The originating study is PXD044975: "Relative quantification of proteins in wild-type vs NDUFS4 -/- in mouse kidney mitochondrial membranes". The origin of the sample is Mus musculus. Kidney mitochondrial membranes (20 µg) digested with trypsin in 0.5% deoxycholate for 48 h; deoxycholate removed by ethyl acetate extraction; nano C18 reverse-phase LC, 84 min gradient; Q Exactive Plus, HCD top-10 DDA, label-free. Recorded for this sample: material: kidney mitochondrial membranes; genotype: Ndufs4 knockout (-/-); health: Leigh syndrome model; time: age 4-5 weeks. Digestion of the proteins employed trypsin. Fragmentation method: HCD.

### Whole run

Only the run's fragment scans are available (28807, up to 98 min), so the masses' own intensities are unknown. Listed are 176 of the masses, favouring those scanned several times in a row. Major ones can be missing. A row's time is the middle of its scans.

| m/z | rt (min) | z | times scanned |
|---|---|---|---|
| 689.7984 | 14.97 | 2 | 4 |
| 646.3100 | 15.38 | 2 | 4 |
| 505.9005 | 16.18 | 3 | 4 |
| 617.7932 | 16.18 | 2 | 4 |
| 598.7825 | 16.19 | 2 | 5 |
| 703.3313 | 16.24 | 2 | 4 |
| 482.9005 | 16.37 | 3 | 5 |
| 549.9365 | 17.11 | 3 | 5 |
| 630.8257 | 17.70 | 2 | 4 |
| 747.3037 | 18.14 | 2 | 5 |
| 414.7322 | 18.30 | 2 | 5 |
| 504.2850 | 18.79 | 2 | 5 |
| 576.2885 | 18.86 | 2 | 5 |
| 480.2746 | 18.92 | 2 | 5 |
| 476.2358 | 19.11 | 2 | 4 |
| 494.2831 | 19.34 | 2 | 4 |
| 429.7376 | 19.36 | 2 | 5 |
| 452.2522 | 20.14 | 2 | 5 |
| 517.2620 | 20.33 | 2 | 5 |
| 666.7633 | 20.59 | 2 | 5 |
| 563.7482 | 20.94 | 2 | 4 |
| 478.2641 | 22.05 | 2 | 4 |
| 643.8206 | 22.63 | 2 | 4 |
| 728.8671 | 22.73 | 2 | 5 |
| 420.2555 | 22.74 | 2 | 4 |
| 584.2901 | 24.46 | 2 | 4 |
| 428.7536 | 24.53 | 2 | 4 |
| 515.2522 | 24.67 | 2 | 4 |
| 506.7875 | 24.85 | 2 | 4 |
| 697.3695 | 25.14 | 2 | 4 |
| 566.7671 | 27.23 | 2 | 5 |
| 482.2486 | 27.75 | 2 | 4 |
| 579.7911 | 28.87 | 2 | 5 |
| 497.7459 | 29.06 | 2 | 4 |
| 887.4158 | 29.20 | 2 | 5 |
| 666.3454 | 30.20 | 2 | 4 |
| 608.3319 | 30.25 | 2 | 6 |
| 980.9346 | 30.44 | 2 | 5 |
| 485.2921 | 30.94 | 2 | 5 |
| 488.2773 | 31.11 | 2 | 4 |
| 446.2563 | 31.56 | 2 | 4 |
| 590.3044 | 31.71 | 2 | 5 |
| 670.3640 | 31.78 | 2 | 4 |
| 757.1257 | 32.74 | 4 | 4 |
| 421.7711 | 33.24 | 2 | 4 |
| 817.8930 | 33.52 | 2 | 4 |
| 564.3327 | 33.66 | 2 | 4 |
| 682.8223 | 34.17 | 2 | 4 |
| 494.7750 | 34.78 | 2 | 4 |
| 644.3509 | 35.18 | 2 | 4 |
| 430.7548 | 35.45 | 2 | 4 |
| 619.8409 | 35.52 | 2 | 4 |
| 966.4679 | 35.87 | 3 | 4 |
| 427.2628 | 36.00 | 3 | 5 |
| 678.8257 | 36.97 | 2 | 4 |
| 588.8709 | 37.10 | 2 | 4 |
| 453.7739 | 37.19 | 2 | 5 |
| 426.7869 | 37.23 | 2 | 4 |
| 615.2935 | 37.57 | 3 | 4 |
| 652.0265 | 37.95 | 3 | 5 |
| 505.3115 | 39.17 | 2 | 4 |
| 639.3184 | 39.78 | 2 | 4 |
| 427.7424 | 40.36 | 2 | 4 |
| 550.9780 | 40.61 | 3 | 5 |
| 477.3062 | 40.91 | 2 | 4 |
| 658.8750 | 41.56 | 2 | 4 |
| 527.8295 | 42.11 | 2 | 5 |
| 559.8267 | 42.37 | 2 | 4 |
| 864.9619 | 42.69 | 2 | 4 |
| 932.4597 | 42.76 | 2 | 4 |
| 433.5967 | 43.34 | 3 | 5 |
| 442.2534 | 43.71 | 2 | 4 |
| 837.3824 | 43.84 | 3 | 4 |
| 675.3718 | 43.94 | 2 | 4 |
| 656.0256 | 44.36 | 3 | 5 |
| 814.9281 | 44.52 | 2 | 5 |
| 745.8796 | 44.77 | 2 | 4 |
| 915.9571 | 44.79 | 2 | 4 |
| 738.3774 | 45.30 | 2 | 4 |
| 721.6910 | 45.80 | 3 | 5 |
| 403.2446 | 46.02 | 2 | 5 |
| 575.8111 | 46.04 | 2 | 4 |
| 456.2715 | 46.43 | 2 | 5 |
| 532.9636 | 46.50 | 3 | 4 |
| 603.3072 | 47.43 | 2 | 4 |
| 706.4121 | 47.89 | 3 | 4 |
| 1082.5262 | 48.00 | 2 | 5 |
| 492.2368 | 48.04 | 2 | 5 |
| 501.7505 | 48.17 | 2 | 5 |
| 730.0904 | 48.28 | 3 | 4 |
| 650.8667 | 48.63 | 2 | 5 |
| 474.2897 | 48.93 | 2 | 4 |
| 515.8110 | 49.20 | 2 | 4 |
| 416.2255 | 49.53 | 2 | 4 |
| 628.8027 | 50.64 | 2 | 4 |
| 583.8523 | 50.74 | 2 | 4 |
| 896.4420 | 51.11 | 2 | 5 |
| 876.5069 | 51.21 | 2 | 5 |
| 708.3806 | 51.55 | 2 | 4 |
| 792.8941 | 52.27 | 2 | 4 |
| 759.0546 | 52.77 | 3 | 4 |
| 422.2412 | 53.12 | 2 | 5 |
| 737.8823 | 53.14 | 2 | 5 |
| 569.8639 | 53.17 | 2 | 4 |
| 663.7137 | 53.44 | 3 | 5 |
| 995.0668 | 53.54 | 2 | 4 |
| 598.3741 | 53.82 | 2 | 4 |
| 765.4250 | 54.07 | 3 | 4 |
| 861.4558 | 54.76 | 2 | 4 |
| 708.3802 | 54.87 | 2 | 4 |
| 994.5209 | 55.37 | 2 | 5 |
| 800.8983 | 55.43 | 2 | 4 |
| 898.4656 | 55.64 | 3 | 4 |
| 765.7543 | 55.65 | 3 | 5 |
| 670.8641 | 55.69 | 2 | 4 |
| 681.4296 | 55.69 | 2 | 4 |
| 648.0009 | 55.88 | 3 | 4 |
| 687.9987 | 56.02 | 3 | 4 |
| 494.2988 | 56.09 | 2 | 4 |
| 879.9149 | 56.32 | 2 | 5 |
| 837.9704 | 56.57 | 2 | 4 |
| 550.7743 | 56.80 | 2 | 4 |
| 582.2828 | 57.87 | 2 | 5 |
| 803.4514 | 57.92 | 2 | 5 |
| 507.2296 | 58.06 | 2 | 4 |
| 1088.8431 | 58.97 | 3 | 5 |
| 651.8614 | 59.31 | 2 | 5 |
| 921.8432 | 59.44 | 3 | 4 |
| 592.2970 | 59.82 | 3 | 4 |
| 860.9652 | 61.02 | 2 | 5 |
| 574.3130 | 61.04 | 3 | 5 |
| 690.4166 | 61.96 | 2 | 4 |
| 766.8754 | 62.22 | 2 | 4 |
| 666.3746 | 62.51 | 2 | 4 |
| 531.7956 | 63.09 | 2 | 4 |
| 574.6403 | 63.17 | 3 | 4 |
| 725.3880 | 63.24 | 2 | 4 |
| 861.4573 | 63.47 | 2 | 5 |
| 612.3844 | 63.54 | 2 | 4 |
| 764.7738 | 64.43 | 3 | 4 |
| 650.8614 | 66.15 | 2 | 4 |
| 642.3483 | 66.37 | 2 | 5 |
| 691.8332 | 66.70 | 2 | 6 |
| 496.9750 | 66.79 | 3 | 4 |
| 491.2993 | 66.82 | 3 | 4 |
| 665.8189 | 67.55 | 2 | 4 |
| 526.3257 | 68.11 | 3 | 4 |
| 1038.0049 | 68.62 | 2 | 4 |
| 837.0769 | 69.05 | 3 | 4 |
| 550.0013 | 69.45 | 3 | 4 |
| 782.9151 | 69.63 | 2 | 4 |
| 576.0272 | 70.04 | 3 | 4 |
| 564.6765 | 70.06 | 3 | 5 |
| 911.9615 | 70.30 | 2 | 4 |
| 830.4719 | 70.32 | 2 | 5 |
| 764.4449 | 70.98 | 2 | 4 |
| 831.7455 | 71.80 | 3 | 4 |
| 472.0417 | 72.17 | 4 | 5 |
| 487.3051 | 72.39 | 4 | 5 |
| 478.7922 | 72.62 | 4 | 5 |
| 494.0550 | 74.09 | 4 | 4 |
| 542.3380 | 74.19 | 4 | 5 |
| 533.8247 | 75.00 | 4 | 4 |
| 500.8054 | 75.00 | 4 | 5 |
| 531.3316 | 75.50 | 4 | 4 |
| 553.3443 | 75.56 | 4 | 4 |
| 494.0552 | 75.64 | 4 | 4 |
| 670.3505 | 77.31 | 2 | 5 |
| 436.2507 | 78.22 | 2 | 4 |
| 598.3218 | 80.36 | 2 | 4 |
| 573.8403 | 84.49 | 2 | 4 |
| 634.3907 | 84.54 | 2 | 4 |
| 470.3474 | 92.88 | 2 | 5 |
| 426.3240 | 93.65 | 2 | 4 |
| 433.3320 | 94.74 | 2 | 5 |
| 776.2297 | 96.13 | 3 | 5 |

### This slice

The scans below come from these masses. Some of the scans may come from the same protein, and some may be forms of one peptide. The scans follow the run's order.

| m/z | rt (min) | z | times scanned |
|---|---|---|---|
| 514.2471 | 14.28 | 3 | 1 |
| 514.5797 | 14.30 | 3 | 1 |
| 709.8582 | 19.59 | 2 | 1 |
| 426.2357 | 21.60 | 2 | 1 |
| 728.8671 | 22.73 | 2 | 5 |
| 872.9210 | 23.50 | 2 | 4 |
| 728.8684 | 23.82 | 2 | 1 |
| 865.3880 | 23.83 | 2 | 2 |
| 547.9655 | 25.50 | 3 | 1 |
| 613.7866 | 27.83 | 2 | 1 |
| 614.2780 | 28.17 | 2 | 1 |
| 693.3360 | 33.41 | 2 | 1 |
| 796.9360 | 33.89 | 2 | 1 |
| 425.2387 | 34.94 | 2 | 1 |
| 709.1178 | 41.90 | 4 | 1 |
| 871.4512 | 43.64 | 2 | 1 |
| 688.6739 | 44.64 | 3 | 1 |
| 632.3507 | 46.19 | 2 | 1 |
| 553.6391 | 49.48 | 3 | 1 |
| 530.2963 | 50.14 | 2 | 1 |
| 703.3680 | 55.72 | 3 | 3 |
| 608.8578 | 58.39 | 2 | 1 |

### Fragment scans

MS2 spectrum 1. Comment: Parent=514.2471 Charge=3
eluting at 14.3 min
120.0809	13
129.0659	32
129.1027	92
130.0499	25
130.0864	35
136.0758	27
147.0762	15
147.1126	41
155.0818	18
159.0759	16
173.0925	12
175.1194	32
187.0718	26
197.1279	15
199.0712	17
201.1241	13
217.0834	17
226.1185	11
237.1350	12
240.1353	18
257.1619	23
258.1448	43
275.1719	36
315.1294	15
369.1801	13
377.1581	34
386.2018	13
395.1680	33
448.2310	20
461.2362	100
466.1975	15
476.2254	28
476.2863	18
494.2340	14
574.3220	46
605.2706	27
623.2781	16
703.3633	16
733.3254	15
Putative peptide: EQHVEAGSELGEQK, confident
From: Sodium/glucose cotransporter 2 (Slc5a2, Q923I7)
Peaks accounted for: 461.2362 [y4]; 129.1027 [y1-H2O]; 574.3220 [y5]; 258.1448 [y2-NH3]; 147.1126 [y1]; 275.1719 [y2]; 130.0864 [y1-NH3]; 377.1581 [b3-H2O]; 395.1680 [b3]; 129.0659 [internal-AG]; 476.2254 [b4-H2O]; 605.2706 [b5-H2O]; 187.0718 [internal-GE]; 257.1619 [y2-H2O]; 199.0712 [internal-SE-H2O]; 217.0834 [internal-SE]; 159.0759 [internal-GE-CO]; 623.2781 [b5]; 703.3633 [y6]; 733.3254 [b7-H2O]; 315.1294 [internal-GEQ]; 494.2340 [b4]; 386.2018 [y3-H2O]; 237.1350 [internal-HV]

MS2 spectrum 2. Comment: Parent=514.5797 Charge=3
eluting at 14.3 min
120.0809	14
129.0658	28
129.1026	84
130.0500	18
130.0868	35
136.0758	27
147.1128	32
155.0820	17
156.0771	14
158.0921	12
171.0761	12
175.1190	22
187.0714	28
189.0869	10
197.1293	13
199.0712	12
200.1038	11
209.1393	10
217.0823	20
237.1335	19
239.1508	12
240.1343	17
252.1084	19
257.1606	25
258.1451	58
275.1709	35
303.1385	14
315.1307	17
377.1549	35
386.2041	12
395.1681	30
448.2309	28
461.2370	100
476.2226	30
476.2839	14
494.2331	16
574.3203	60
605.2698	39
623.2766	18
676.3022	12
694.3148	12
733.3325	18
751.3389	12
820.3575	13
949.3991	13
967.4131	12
Putative peptide: EQHVEAGSELGEQK via the M+1 peak, confident
From: Sodium/glucose cotransporter 2 (Slc5a2, Q923I7)
Peaks accounted for: 461.2370 [y4]; 129.1026 [y1-H2O]; 574.3203 [y5]; 258.1451 [y2-NH3]; 605.2698 [b5-H2O]; 275.1709 [y2]; 130.0868 [y1-NH3]; 377.1549 [b3-H2O]; 147.1128 [y1]; 395.1681 [b3]; 476.2226 [b4-H2O]; 129.0658 [internal-AG]; 187.0714 [internal-GE]; 257.1606 [y2-H2O]; 217.0823 [internal-SE]; 237.1335 [internal-HV]; 733.3325 [b7-H2O]; 623.2766 [b5]; 315.1307 [internal-GEQ]; 494.2331 [b4]; 303.1385 [b5-H2O^2]; 820.3575 [b8-H2O]; 949.3991 [b9-H2O]; 676.3022 [b6-H2O]; 386.2041 [y3-H2O]; 694.3148 [b6]; 967.4131 [b9]; 199.0712 [internal-SE-H2O]; 751.3389 [b7]; 189.0869 [internal-SE-CO]; 209.1393 [internal-HV-CO]

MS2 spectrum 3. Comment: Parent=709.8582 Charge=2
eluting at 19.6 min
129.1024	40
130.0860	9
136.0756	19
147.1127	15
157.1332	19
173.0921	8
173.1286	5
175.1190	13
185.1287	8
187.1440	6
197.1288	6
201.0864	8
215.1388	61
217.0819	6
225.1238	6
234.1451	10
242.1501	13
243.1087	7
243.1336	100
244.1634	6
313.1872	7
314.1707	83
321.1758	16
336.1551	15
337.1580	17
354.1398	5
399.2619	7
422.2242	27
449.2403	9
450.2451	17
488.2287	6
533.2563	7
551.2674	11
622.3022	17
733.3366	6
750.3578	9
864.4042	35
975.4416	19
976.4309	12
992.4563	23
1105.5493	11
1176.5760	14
Putative peptide: LEALQNQAETSSK, confident
From: Heat shock protein 75 kDa, mitochondrial (Trap1, Q9CQN1)
Peaks accounted for: 243.1336 [b2]; 314.1707 [b3]; 215.1388 [a2]; 129.1024 [y1-H2O]; 864.4042 [y8]; 422.2242 [y4]; 992.4563 [y9]; 157.1332 [internal-AL-CO]; 975.4416 [y9-NH3]; 622.3022 [y6]; 321.1758 [y3]; 147.1127 [y1]; 1176.5760 [y11]; 242.1501 [internal-LQ]; 1105.5493 [y10]; 551.2674 [y5]; 234.1451 [y2]; 750.3578 [y7]; 130.0860 [y1-NH3]; 185.1287 [internal-AL]; 201.0864 [internal-EA]; 173.0921 [internal-EA-CO]; 243.1087 [internal-QN]; 533.2563 [y5-H2O]; 313.1872 [internal-ALQ]; 488.2287 [y9-NH3^2]; 733.3366 [y7-NH3]; 225.1238 [b2-H2O]

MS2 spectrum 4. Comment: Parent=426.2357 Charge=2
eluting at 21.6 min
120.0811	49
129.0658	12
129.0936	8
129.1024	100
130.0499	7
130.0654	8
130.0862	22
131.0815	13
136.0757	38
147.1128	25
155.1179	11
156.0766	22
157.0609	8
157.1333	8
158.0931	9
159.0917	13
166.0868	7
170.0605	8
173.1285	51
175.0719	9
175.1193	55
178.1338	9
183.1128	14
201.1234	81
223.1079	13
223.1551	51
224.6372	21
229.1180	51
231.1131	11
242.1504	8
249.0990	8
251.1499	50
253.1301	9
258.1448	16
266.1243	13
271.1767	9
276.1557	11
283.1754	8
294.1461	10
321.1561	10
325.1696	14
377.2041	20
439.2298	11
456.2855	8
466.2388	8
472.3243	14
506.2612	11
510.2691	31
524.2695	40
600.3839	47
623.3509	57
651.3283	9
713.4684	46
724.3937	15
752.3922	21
Putative peptide: VEIATYR, confident
From: Keratin, type II cytoskeletal 6B (KRT6B, P04259, Homo sapiens) (or a close relative), a common contaminant
Peaks accounted for: 201.1234 [a2]; 623.3509 [y5]; 175.1193 [y1]; 229.1180 [b2]; 136.0757 [Y immonium]; 510.2691 [y4]; 752.3922 [y6]; 439.2298 [y3]; 321.1561 [y2-NH3]; 158.0931 [y1-NH3]

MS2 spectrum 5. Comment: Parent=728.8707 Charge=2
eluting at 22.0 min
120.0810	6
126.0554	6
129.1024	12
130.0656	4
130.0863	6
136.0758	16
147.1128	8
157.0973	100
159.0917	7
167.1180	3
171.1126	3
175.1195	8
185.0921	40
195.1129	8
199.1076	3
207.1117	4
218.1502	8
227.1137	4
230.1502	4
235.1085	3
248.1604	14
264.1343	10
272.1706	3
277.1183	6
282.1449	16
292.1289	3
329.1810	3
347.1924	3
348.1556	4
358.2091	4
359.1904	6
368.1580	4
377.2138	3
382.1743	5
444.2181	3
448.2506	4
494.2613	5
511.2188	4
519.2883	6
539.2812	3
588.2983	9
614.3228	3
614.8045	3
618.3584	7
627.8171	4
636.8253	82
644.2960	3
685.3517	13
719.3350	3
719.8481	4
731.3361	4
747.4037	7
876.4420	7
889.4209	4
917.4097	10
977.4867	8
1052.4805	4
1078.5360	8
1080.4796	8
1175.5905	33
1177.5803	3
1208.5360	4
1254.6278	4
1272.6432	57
Putative peptide: SPPPTTEEVAATTR, confident
From: Sodium/glucose cotransporter 2 (Slc5a2, Q923I7)
Peaks accounted for: 157.0973 [a2]; 636.8253 [y12^2]; 1272.6432 [y12]; 185.0921 [b2]; 1175.5905 [y11]; 282.1449 [b3]; 685.3517 [y13^2]; 264.1343 [b3-H2O]; 588.2983 [y11^2]; 977.4867 [y9]; 1078.5360 [y10]; 195.1129 [internal-PP]; 175.1195 [y1]; 876.4420 [y8]; 618.3584 [y6]; 747.4037 [y7]; 519.2883 [y5]; 494.2613 [internal-PPPTT]; 627.8171 [y12-H2O^2]; 1254.6278 [y12-H2O]; 448.2506 [y4]; 171.1126 [internal-VA]; 199.1076 [internal-PT]; 167.1180 [internal-PP-CO]; 377.2138 [y3]

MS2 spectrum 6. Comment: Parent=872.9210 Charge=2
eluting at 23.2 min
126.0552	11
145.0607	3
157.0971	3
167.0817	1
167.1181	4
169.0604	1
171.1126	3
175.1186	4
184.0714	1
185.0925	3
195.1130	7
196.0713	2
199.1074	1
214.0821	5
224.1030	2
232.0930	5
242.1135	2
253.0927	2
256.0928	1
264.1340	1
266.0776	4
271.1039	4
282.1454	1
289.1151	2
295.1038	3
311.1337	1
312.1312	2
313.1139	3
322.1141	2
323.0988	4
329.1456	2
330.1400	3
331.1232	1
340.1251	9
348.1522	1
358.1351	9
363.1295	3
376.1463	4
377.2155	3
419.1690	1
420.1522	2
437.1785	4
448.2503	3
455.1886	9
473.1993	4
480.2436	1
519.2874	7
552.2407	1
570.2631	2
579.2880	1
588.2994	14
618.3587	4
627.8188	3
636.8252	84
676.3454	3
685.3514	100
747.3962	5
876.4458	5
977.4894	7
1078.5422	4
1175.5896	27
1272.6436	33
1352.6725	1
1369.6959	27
Against scan 5, this peptide measures about 288.10 Da heavier. Shared peaks include that scan's y8, y9, y10, y11, y11^2, y12, y12^2 and y13^2. Shifted by that mass: that scan's b2 to 473.1993 (b6 here).
Putative peptide: SGSGSPPPTTEEVAATTR, confident
From: Sodium/glucose cotransporter 2 (Slc5a2, Q923I7)
Peaks accounted for: 685.3514 [y13^2]; 636.8252 [y12^2]; 1272.6436 [y12]; 1175.5896 [y11]; 1369.6959 [y13]; 588.2994 [y11^2]; 358.1351 [b5-H2O]; 455.1886 [b6-H2O]; 519.2874 [y5]; 977.4894 [y9]; 195.1130 [internal-PP]; 214.0821 [b3-H2O]; 232.0930 [b3]; 876.4458 [y8]; 747.3962 [y7]; 376.1463 [b5]; 618.3587 [y6]; 271.1039 [b4-H2O]; 167.1181 [internal-PP-CO]; 1078.5422 [y10]; 175.1186 [y1]; 473.1993 [b6]; 145.0607 [b2]; 627.8188 [y12-H2O^2]; 676.3454 [y13-H2O^2]; 157.0971 [internal-SP-CO]; 448.2503 [y4]; 377.2155 [y3]; 185.0925 [internal-SP]; 171.1126 [internal-VA]; 289.1151 [b4]; 224.1030 [internal-GSP-H2O]; 242.1135 [internal-GSP]; 329.1456 [internal-SGSP]; 552.2407 [b7-H2O]; 1352.6725 [y13-NH3]; 282.1454 [internal-SPP]; 348.1522 [a5]; 579.2880 [y11-H2O^2]; 199.1074 [internal-PT]; 167.0817 [internal-SP-H2O]; 480.2436 [y9-H2O^2]; 264.1340 [internal-SPP-H2O]

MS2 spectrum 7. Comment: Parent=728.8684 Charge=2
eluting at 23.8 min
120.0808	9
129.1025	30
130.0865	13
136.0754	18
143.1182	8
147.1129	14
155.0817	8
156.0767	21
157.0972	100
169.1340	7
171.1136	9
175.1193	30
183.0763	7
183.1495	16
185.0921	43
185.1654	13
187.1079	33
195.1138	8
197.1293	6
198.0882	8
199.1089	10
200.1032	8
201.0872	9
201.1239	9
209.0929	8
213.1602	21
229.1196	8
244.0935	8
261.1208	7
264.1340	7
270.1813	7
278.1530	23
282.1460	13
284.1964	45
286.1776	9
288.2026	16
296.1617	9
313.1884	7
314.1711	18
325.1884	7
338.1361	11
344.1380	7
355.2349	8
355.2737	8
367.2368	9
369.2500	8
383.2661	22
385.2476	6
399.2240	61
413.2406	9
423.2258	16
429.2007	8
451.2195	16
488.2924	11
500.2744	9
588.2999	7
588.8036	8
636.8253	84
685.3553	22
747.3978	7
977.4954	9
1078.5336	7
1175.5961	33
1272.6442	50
The same precursor as scan 5, but 2 min later. Recurring here: that scan's y7, y9, y10, y11, y11^2, y12, y12^2 and y13^2.
Putative peptide: SPPPTTEEVAATTR, confident
From: Sodium/glucose cotransporter 2 (Slc5a2, Q923I7)
Peaks accounted for: 157.0972 [a2]; 636.8253 [y12^2]; 1272.6442 [y12]; 185.0921 [b2]; 1175.5961 [y11]; 175.1193 [y1]; 278.1530 [internal-PPT-H2O]; 685.3553 [y13^2]; 282.1460 [b3]; 977.4954 [y9]; 296.1617 [internal-PPT]; 588.8036 [y11^2 13C]; 429.2007 [internal-PTTE]; 264.1340 [b3-H2O]; 588.2999 [y11^2]; 1078.5336 [y10]; 747.3978 [y7]

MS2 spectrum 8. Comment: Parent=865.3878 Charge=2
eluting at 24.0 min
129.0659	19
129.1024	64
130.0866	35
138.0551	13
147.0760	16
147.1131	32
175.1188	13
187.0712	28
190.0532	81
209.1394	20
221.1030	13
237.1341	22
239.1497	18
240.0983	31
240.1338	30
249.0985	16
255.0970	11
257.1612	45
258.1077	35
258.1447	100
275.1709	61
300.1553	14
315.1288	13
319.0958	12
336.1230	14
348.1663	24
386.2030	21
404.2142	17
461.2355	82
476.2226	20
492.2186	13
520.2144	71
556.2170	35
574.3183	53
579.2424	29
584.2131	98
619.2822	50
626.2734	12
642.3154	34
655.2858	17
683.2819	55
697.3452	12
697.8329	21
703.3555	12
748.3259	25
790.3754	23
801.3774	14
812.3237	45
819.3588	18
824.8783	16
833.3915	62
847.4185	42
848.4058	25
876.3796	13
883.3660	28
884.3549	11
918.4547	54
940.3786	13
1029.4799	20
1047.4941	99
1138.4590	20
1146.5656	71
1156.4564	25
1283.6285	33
Against scan 1, the neutral mass is about 189.04 Da heavier. Shared peaks include scan 1's y1, y2, y4, y5 and y6. Shifted by that mass: that scan's b3 to 584.2131 (b4 here), b4 to 683.2819 (b5 here), b5 to 812.3237 (b6 here).
Putative peptide: (+42.01)-M(+15.99)EQHVEAGSELGEQK, confident
From: Sodium/glucose cotransporter 2 (Slc5a2, Q923I7)
Peaks accounted for: 258.1447 [y2-NH3]; 1047.4941 [y10]; 584.2131 [b4]; 461.2355 [y4]; 190.0532 [b1]; 520.2144 [b4-CH4SO]; 1146.5656 [y11]; 129.1024 [y1-H2O]; 833.3915 [precursor-CH4SO^2]; 275.1709 [y2]; 683.2819 [b5]; 918.4547 [y9]; 574.3183 [y5]; 619.2822 [b5-CH4SO]; 812.3237 [b6]; 257.1612 [y2-H2O]; 847.4185 [y8]; 556.2170 [a4]; 258.1077 [internal-EQ]; 130.0866 [y1-NH3]; 642.3154 [y12^2]; 1283.6285 [y12]; 147.1131 [y1]; 240.0983 [internal-EQ-H2O]; 883.3660 [b7]; 187.0712 [internal-GE]; 1156.4564 [b10]; 748.3259 [b6-CH4SO]; 237.1341 [internal-HV]; 697.8329 [y13-NH3^2]; 386.2030 [y3-H2O]; 1029.4799 [y10-H2O]; 209.1394 [internal-HV-CO]; 129.0659 [internal-AG]; 819.3588 [b7-CH4SO]; 404.2142 [y3]; 655.2858 [a5]; 300.1553 [internal-VEA]; 876.3796 [b8-CH4SO]; 315.1288 [internal-GEQ]; 940.3786 [b8]; 703.3555 [y6]; 319.0958 [b2]; 626.2734 [b11-H2O^2]; 697.3452 [y13-H2O^2]; 255.0970 [b2-CH4SO]

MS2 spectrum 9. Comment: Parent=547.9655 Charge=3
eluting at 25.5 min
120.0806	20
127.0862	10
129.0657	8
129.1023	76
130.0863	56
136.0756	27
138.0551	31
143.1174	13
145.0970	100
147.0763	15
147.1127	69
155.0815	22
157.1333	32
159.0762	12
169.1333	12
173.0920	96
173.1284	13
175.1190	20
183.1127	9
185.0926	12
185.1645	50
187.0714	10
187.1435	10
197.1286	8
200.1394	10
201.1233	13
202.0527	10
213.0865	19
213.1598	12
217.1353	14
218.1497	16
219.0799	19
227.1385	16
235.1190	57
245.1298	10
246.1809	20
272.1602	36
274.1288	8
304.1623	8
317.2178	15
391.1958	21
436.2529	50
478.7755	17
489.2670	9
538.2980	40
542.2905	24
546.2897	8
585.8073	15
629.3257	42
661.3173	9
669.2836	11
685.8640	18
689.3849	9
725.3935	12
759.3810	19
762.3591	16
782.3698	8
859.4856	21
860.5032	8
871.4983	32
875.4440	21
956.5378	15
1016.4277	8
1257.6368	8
Putative peptide: TAVISSPDPSRGEVVK, confident
From: Acyl-coenzyme A synthetase ACSM2, mitochondrial (Acsm2, Q8K0L3)
Peaks accounted for: 145.0970 [a2]; 173.0920 [b2]; 129.1023 [y1-H2O]; 147.1127 [y1]; 130.0863 [y1-NH3]; 436.2529 [y8^2]; 185.1645 [internal-VI-CO]; 629.3257 [y12^2]; 272.1602 [b3]; 871.4983 [y8]; 542.2905 [y10^2]; 155.0815 [b2-H2O]; 246.1809 [y2]; 213.0865 [internal-PD]; 685.8640 [y13^2]; 585.8073 [y11^2]; 173.1284 [y3^2]; 201.1233 [internal-IS]; 159.0762 [internal-GE-CO]; 213.1598 [internal-VI]; 185.0926 [internal-SP]; 187.0714 [internal-GE]; 183.1127 [internal-IS-H2O]; 1257.6368 [y12]

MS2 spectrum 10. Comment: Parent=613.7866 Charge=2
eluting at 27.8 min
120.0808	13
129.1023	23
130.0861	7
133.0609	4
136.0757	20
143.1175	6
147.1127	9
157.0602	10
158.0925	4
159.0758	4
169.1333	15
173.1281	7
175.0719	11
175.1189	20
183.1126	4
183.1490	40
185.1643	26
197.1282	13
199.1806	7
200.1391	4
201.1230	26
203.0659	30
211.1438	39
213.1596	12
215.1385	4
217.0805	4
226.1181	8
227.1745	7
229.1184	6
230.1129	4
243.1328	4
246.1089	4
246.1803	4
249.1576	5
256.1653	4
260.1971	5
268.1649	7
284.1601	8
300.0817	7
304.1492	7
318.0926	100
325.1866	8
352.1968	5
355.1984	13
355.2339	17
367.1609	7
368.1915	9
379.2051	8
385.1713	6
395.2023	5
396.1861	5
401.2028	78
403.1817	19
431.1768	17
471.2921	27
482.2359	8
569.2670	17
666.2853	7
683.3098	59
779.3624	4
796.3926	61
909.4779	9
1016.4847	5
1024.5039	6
Putative peptide: SDDIINSSGYR, confident
From: Acyl-coenzyme A synthetase ACSM2, mitochondrial (Acsm2, Q8K0L3)
Peaks accounted for: 318.0926 [b3]; 796.3926 [y7]; 683.3098 [y6]; 203.0659 [b2]; 201.1230 [internal-DI-CO]; 136.0757 [Y immonium]; 175.1189 [y1]; 403.1817 [a4]; 569.2670 [y5]; 431.1768 [b4]; 175.0719 [a2]; 909.4779 [y8]; 482.2359 [y4]; 666.2853 [y6-NH3]; 227.1745 [internal-II]; 300.0817 [b3-H2O]; 199.1806 [internal-II-CO]; 1024.5039 [y9]; 229.1184 [internal-DI]; 395.2023 [y3]; 158.0925 [y1-NH3]; 779.3624 [y7-NH3]

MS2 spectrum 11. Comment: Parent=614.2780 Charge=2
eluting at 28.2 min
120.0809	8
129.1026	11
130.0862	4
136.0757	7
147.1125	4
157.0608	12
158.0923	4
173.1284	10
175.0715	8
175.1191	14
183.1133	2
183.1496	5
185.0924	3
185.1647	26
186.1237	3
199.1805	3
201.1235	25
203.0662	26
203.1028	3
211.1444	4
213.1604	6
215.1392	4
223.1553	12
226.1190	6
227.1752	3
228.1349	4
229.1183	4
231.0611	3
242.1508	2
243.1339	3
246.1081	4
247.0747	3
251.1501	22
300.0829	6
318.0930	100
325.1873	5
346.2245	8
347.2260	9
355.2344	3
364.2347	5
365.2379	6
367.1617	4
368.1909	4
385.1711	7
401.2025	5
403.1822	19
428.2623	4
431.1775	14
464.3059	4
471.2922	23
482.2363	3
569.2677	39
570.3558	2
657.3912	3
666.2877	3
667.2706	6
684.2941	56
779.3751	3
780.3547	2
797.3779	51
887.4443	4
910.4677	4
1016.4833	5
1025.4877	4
Compared with scan 10, this peptide measures about 0.98 Da heavier. Recurring here: scan 10's b2, b3, b4, y1, y4 and y5. Shifted by that mass: scan 10's y6 to 684.2941, y7 to 797.3779, y8 to 910.4677, y9 to 1025.4877.
Putative peptide: SDDIIN(+0.98)SSGYR, confident
From: Acyl-coenzyme A synthetase ACSM2, mitochondrial (Acsm2, Q8K0L3)
Peaks accounted for: 318.0930 [b3]; 684.2941 [y6]; 797.3779 [y7]; 569.2677 [y5]; 203.0662 [b2]; 201.1235 [internal-DI-CO]; 403.1822 [a4]; 175.1191 [y1]; 431.1775 [b4]; 175.0715 [a2]; 136.0757 [Y immonium]; 667.2706 [y6-NH3]; 300.0829 [b3-H2O]; 1025.4877 [y9]; 910.4677 [y8]; 158.0923 [y1-NH3]; 229.1183 [internal-DI]; 666.2877 [y6-H2O]; 199.1805 [internal-II-CO]; 482.2363 [y4]; 779.3751 [y7-H2O]; 231.0611 [internal-DD]; 227.1752 [internal-II]; 780.3547 [y7-NH3]

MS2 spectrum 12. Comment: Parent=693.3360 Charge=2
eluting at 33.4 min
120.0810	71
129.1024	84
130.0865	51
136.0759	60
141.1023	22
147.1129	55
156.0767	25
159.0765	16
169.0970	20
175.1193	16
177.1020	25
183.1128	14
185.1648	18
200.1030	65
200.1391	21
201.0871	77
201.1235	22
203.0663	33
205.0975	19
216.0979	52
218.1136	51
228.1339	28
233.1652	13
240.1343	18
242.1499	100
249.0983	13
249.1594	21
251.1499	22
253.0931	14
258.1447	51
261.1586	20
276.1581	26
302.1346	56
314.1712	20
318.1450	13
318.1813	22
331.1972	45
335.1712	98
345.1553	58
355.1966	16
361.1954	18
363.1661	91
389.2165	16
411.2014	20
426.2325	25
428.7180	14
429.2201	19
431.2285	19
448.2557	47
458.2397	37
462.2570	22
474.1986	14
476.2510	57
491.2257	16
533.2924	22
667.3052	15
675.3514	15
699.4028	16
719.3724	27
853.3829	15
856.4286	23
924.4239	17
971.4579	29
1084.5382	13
Putative peptide: SDVIDHWASVEK, confident
From: Acyl-coenzyme A synthetase ACSM2, mitochondrial (Acsm2, Q8K0L3)
Peaks accounted for: 129.1024 [y1-H2O]; 345.1553 [internal-WAS]; 302.1346 [b3]; 147.1129 [y1]; 130.0865 [y1-NH3]; 258.1447 [y2-H2O]; 203.0663 [b2]; 971.4579 [y8]; 719.3724 [y6]; 276.1581 [y2]; 856.4286 [y7]; 533.2924 [y5]; 462.2570 [y4]; 924.4239 [b8]; 667.3052 [b6]; 853.3829 [b7]; 428.7180 [y7^2]; 1084.5382 [y9]

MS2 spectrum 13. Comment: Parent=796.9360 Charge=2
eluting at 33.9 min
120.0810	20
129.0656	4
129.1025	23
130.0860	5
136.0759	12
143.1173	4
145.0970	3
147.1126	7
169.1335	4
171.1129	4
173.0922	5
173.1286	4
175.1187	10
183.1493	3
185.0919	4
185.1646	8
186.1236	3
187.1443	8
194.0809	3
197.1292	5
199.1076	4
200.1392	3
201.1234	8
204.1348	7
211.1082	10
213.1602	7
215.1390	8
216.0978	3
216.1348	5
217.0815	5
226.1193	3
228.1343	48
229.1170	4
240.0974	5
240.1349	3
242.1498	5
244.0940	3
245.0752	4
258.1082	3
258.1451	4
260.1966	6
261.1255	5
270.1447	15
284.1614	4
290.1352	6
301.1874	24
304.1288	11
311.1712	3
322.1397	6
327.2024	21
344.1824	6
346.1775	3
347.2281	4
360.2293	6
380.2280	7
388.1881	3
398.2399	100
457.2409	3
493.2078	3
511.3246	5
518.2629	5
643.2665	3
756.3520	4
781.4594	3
Putative peptide: VQVIDEQGNVLPPGK, confident
From: Acyl-coenzyme A synthetase ACSM2, mitochondrial (Acsm2, Q8K0L3)
Peaks accounted for: 398.2399 [y4]; 228.1343 [b2]; 301.1874 [y3]; 129.1025 [y1-H2O]; 327.2024 [b3]; 211.1082 [b2-NH3]; 201.1234 [internal-ID-CO]; 185.1646 [internal-VI-CO]; 147.1126 [y1]; 213.1602 [internal-VI]; 204.1348 [y2]; 380.2280 [y4-H2O]; 130.0860 [y1-NH3]; 511.3246 [y5]; 240.0974 [internal-EQ-H2O]; 217.0815 [internal-DE-CO]; 229.1170 [internal-ID]; 245.0752 [internal-DE]; 284.1614 [y3-NH3]; 200.1392 [a2]; 186.1236 [y2-H2O]; 781.4594 [y8]; 258.1082 [internal-EQ]

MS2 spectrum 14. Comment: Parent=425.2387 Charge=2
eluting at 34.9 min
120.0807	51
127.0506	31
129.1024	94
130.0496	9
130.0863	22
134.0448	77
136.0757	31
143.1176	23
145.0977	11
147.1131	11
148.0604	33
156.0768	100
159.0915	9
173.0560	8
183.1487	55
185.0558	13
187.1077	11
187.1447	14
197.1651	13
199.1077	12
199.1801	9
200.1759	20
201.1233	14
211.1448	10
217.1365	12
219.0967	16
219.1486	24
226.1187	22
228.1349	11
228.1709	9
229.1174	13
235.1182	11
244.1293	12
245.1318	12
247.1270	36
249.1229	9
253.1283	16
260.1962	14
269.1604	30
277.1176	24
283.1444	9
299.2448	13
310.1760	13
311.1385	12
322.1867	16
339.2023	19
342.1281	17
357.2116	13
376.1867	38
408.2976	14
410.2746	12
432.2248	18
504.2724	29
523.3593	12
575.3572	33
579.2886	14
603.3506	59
Putative peptide: KVEFVLD, confident
From: Acyl-coenzyme A synthetase ACSM2, mitochondrial (Acsm2, Q8K0L3)
Peaks accounted for: 134.0448 [y1]; 603.3506 [b5]; 120.0807 [F immonium]; 376.1867 [internal-VEF]; 247.1270 [y2]; 575.3572 [a5]; 504.2724 [b4]; 200.1759 [a2]; 339.2023 [b3-H2O]; 357.2116 [b3]; 229.1174 [y2-H2O]; 244.1293 [b4-NH3^2]; 211.1448 [b2-NH3]; 228.1709 [b2]

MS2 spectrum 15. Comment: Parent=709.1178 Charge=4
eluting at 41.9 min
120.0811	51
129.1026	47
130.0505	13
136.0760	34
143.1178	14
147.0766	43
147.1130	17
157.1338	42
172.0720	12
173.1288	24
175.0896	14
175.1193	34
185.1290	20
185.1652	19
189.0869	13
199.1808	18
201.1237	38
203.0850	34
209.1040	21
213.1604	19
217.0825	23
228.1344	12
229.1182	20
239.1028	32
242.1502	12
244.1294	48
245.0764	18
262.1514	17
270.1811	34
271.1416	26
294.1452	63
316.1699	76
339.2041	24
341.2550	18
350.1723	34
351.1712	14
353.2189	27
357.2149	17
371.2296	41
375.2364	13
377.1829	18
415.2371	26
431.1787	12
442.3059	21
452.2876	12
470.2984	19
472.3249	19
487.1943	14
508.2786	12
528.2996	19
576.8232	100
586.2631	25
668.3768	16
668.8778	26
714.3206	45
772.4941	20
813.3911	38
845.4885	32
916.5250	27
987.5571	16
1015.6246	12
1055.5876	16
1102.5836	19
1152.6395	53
Putative peptide: AHYDVQVIDEQGNVLPPGKEGDIAIR, fairly confident
From: Acyl-coenzyme A synthetase ACSM2, mitochondrial (Acsm2, Q8K0L3)
Peaks accounted for: 576.8232 [y11^2]; 1152.6395 [y11]; 714.3206 [b6]; 813.3911 [b7]; 175.1193 [y1]; 136.0760 [Y immonium]; 271.1416 [internal-GNV]; 586.2631 [b5]; 209.1040 [b2]; 472.3249 [y4]; 528.2996 [y10^2]; 1055.5876 [y10]; 487.1943 [b4]

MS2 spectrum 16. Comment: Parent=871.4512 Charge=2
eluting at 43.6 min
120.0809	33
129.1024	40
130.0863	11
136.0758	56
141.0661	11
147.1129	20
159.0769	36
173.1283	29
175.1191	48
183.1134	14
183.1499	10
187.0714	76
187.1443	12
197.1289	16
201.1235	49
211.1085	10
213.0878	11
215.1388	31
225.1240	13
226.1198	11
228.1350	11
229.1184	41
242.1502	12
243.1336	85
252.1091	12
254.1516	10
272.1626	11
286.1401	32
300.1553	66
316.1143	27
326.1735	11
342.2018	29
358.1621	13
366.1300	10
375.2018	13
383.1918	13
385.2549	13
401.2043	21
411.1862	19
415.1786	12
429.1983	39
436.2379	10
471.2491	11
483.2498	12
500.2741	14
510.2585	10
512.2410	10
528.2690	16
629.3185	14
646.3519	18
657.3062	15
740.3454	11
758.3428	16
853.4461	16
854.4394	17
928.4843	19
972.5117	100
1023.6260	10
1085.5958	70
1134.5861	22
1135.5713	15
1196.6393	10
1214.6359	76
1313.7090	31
Putative peptide: GELEVELTPQGTLAER, confident
From: Succinyl-CoA:3-ketoacid coenzyme A transferase 1, mitochondrial (Oxct1, Q9D0K2)
Peaks accounted for: 972.5117 [y9]; 243.1336 [internal-EL]; 187.0714 [b2]; 1214.6359 [y11]; 1085.5958 [y10]; 300.1553 [b3]; 201.1235 [internal-EV-CO]; 175.1191 [y1]; 229.1184 [internal-EV]; 429.1983 [b4]; 159.0769 [a2]; 215.1388 [internal-LT]; 1313.7090 [y12]; 342.2018 [internal-LEV]; 401.2043 [a4]; 411.1862 [b4-H2O]; 646.3519 [y6]; 854.4394 [y8-NH3]; 528.2690 [b5]; 197.1289 [internal-LT-H2O]; 657.3062 [b6]; 1135.5713 [b11-H2O]; 500.2741 [a5]; 629.3185 [a6]; 375.2018 [y3]; 358.1621 [internal-EVE]; 225.1240 [internal-EL-H2O]; 187.1443 [internal-LT-CO]; 226.1198 [internal-PQ]; 272.1626 [a3]; 436.2379 [y8^2]; 211.1085 [internal-EV-H2O]; 510.2585 [b5-H2O]

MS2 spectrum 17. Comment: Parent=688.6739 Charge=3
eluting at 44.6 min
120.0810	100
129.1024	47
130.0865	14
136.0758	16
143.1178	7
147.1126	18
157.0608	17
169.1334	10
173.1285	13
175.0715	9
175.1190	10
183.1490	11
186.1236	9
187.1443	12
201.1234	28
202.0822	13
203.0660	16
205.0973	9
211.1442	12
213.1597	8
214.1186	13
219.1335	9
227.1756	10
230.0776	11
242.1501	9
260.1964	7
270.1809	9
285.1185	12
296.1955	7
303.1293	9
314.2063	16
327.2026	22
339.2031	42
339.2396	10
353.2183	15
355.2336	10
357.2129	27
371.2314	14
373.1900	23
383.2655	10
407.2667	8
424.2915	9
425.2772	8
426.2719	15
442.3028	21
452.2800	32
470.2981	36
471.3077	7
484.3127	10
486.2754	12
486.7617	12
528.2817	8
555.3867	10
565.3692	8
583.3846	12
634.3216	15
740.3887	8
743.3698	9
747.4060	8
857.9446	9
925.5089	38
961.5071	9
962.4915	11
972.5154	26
Putative peptide: SDFGGTGGGKLDPGAIMEQVK, fairly confident
From: Mitochondrial import inner membrane translocase subunit Tim13 (Timm13, P62075)
Peaks accounted for: 120.0810 [F immonium]; 129.1024 [y1-H2O]; 339.2031 [internal-PGAI]; 357.2129 [y3-NH3]; 972.5154 [y9]; 373.1900 [internal-GAIM]; 147.1126 [y1]; 203.0660 [b2]; 634.3216 [y5]; 130.0865 [y1-NH3]; 486.7617 [y9^2]; 175.0715 [a2]; 857.9446 [y18^2]; 242.1501 [internal-GAI]; 747.4060 [y6]

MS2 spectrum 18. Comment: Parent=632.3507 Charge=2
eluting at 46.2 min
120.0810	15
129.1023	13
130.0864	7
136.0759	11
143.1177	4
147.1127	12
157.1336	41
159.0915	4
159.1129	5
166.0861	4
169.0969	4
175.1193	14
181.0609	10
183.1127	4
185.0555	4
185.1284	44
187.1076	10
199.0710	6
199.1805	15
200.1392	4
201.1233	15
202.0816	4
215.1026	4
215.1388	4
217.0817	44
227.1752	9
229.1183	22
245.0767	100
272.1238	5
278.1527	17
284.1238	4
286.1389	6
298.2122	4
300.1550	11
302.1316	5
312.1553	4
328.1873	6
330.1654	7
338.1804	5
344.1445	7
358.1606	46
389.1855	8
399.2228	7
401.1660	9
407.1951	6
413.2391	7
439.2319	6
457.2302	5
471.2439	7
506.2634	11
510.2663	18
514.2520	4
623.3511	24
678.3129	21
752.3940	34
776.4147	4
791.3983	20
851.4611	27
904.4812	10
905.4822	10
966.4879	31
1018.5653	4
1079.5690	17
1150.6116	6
Relative to scan 4, this peptide measures about 412.23 Da heavier. Shared peaks include that scan's y1, y3, y4, y5 and y6.
Putative peptide: LALDVEIATYR, confident
From: Keratin, type II cytoskeletal 6B (KRT6B, P04259, Homo sapiens) (or a close relative), a common contaminant
Peaks accounted for: 185.1284 [b2]; 157.1336 [a2]; 752.3940 [y6]; 966.4879 [y8]; 851.4611 [y7]; 623.3511 [y5]; 510.2663 [y4]; 1079.5690 [y9]; 175.1193 [y1]; 300.1550 [internal-ALD]; 136.0759 [Y immonium]; 413.2391 [b4]; 344.1445 [internal-DVE]; 399.2228 [internal-ALDV]; 1150.6116 [y10]; 439.2319 [y3]; 328.1873 [internal-LDV]; 338.1804 [y2]; 457.2302 [internal-LDVE]; 298.2122 [b3]

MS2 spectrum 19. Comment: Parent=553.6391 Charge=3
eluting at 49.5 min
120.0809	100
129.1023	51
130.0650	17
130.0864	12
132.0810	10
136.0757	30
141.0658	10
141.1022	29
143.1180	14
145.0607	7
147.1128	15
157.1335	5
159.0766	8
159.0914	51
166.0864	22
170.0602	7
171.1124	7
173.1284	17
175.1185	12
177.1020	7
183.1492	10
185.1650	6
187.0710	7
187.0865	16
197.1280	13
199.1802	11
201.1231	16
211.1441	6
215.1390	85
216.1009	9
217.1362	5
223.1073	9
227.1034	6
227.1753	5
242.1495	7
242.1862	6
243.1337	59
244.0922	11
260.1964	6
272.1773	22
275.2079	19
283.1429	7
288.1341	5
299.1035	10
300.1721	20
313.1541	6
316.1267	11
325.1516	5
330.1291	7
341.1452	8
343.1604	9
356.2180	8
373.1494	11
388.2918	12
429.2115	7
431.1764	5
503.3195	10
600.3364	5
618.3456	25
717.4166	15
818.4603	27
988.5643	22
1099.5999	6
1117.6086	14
Putative peptide: IELWEGLTVDDIKK, confident
From: Succinyl-CoA:3-ketoacid coenzyme A transferase 1, mitochondrial (Oxct1, Q9D0K2)
Peaks accounted for: 215.1390 [a2]; 243.1337 [b2]; 129.1023 [y1-H2O]; 159.0914 [W immonium]; 818.4603 [y7]; 618.3456 [y5]; 988.5643 [y9]; 275.2079 [y2]; 147.1128 [y1]; 717.4166 [y6]; 1117.6086 [y10]; 130.0864 [y1-NH3]; 388.2918 [y3]; 373.1494 [internal-WEG]; 503.3195 [y4]; 356.2180 [b3]; 330.1291 [internal-VDD]; 429.2115 [internal-ELW]; 1099.5999 [y10-H2O]; 600.3364 [y5-H2O]; 431.1764 [internal-TVDD]

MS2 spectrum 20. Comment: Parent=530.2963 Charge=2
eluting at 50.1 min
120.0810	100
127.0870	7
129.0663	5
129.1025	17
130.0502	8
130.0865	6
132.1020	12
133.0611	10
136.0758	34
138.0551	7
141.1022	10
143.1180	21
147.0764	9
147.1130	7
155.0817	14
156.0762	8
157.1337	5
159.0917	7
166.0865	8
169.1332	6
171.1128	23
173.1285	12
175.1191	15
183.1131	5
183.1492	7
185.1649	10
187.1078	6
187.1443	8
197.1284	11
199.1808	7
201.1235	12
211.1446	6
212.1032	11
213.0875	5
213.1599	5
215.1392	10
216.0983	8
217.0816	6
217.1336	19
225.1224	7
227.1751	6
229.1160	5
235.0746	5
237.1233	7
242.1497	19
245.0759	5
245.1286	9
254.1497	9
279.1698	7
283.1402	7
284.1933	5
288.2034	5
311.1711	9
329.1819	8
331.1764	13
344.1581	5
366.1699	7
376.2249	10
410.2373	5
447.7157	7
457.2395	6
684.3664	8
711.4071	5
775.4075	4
Putative peptide: IQSQIGGPFL, confident
From: Mitochondrial nicotinamide adenine dinucleotide transporter SLC25A51 (Slc25a51, Q5HZI9)
Peaks accounted for: 120.0810 [F immonium]; 242.1497 [b2]; 132.1020 [y1]; 212.1032 [internal-GGP]; 376.2249 [y3]; 311.1711 [b3-H2O]; 329.1819 [b3]; 684.3664 [b7]; 225.1224 [b2-NH3]; 279.1698 [y2]; 457.2395 [b4]; 344.1581 [internal-QSQ]

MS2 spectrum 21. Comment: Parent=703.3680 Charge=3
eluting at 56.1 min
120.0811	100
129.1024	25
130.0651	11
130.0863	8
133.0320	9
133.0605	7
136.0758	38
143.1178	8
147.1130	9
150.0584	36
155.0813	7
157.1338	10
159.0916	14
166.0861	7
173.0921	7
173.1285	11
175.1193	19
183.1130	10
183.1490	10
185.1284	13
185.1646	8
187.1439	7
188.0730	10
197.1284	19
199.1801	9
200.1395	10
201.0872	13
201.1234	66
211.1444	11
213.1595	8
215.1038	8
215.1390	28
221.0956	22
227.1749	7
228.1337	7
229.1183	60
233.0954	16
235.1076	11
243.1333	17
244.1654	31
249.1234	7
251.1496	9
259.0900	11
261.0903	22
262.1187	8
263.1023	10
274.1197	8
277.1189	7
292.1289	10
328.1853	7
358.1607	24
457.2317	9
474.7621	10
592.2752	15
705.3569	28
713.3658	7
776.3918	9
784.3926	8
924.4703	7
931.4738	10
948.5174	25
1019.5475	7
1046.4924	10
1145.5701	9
Putative peptide: VEEIVDIGSFAPEDIHIPK, fairly confident
From: Succinyl-CoA:3-ketoacid coenzyme A transferase 1, mitochondrial (Oxct1, Q9D0K2)
Peaks accounted for: 120.0811 [F immonium]; 201.1234 [a2]; 229.1183 [b2]; 244.1654 [y2]; 705.3569 [internal-PEDIHI]; 129.1024 [y1-H2O]; 948.5174 [y8]; 358.1607 [b3]; 592.2752 [internal-PEDIH]; 292.1289 [internal-GSF]; 474.7621 [y8^2]; 147.1130 [y1]; 457.2317 [internal-EIVD]; 274.1197 [internal-GSF-H2O]; 130.0863 [y1-NH3]; 328.1853 [internal-IVD]; 924.4703 [b9-H2O]; 1019.5475 [y9]

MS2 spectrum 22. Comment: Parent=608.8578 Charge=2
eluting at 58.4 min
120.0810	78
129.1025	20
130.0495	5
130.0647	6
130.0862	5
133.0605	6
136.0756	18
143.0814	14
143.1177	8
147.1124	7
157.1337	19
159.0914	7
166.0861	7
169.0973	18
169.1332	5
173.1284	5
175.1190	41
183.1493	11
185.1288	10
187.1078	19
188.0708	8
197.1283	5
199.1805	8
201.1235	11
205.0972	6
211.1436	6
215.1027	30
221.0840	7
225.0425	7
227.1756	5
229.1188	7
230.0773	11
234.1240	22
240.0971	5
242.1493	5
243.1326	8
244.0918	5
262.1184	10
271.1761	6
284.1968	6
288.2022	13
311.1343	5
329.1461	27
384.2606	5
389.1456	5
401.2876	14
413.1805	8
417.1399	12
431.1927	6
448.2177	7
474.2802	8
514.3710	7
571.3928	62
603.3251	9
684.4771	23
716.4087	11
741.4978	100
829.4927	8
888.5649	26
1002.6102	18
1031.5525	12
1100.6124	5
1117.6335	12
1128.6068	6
Putative peptide: VDNFGLGLLLR, confident
From: Succinyl-CoA:3-ketoacid coenzyme A transferase 1, mitochondrial (Oxct1, Q9D0K2)
Peaks accounted for: 741.4978 [y7]; 120.0810 [F immonium]; 571.3928 [y5]; 175.1190 [y1]; 215.1027 [b2]; 329.1461 [b3]; 888.5649 [y8]; 684.4771 [y6]; 234.1240 [internal-NF-CO]; 187.1078 [a2]; 1002.6102 [y9]; 401.2876 [y3]; 288.2022 [y2]; 1117.6335 [y10]; 230.0773 [internal-DN]; 262.1184 [internal-NF]; 199.1805 [internal-LL-CO]; 514.3710 [y4]; 271.1761 [y2-NH3]; 284.1968 [internal-LGL]; 205.0972 [internal-FG]; 1100.6124 [y10-NH3]; 227.1756 [internal-LL]; 311.1343 [b3-H2O]; 384.2606 [y3-NH3]

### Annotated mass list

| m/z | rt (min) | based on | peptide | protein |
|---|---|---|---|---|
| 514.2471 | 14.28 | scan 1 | EQHVEAGSELGEQK | Slc5a2 |
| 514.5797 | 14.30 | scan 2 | EQHVEAGSELGEQK via the M+1 peak | Slc5a2 |
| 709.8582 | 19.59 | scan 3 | LEALQNQAETSSK | Trap1 |
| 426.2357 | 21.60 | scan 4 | VEIATYR | KRT6B of Homo sapiens (or a close relative), a contaminant |
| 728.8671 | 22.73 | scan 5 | SPPPTTEEVAATTR | Slc5a2 |
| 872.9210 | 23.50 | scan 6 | SGSGSPPPTTEEVAATTR | Slc5a2 |
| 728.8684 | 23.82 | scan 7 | SPPPTTEEVAATTR | Slc5a2 |
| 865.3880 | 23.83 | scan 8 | (+42.01)-M(+15.99)EQHVEAGSELGEQK | Slc5a2 |
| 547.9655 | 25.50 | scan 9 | TAVISSPDPSRGEVVK | Acsm2 |
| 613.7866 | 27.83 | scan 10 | SDDIINSSGYR | Acsm2 |
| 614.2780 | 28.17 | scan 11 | SDDIIN(+0.98)SSGYR | Acsm2 |
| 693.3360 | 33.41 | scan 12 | SDVIDHWASVEK | Acsm2 |
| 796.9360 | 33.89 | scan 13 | VQVIDEQGNVLPPGK | Acsm2 |
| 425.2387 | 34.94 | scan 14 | KVEFVLD | Acsm2 |
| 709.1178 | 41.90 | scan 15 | AHYDVQVIDEQGNVLPPGKEGDIAIR | Acsm2 |
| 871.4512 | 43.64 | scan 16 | GELEVELTPQGTLAER | Oxct1 |
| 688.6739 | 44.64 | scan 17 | SDFGGTGGGKLDPGAIMEQVK | Timm13 |
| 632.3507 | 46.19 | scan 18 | LALDVEIATYR | KRT6B of Homo sapiens (or a close relative), a contaminant |
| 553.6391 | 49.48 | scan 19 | IELWEGLTVDDIKK | Oxct1 |
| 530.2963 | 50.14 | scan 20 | IQSQIGGPFL | Slc25a51 |
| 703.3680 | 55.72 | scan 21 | VEEIVDIGSFAPEDIHIPK | Oxct1 |
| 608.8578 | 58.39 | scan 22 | VDNFGLGLLLR | Oxct1 |

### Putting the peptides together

- Scans 1, 2, 5, 6, 7 and 8: 4 peptides of Sodium/glucose cotransporter 2 (Slc5a2, Q923I7). These scans cover residues 1-15 and 619-636 of its 670 residues.
- Scans 4 and 18: 2 peptides of Keratin, type II cytoskeletal 6B (KRT6B, P04259, Homo sapiens), a common contaminant. These scans cover residues 456-466 of its 564 residues. Each could also come from a close relative.
- Scans 9, 10, 11, 12, 13, 14 and 15: 6 peptides of Acyl-coenzyme A synthetase ACSM2, mitochondrial (Acsm2, Q8K0L3). These scans cover residues 48-59, 389-414, 463-473, 492-507 and 544-550 of its 575 residues.
- Scans 16, 19, 21 and 22: 4 peptides of Succinyl-CoA:3-ketoacid coenzyme A transferase 1, mitochondrial (Oxct1, Q9D0K2). These scans cover residues 94-104, 129-144, 245-263 and 487-500 of its 520 residues.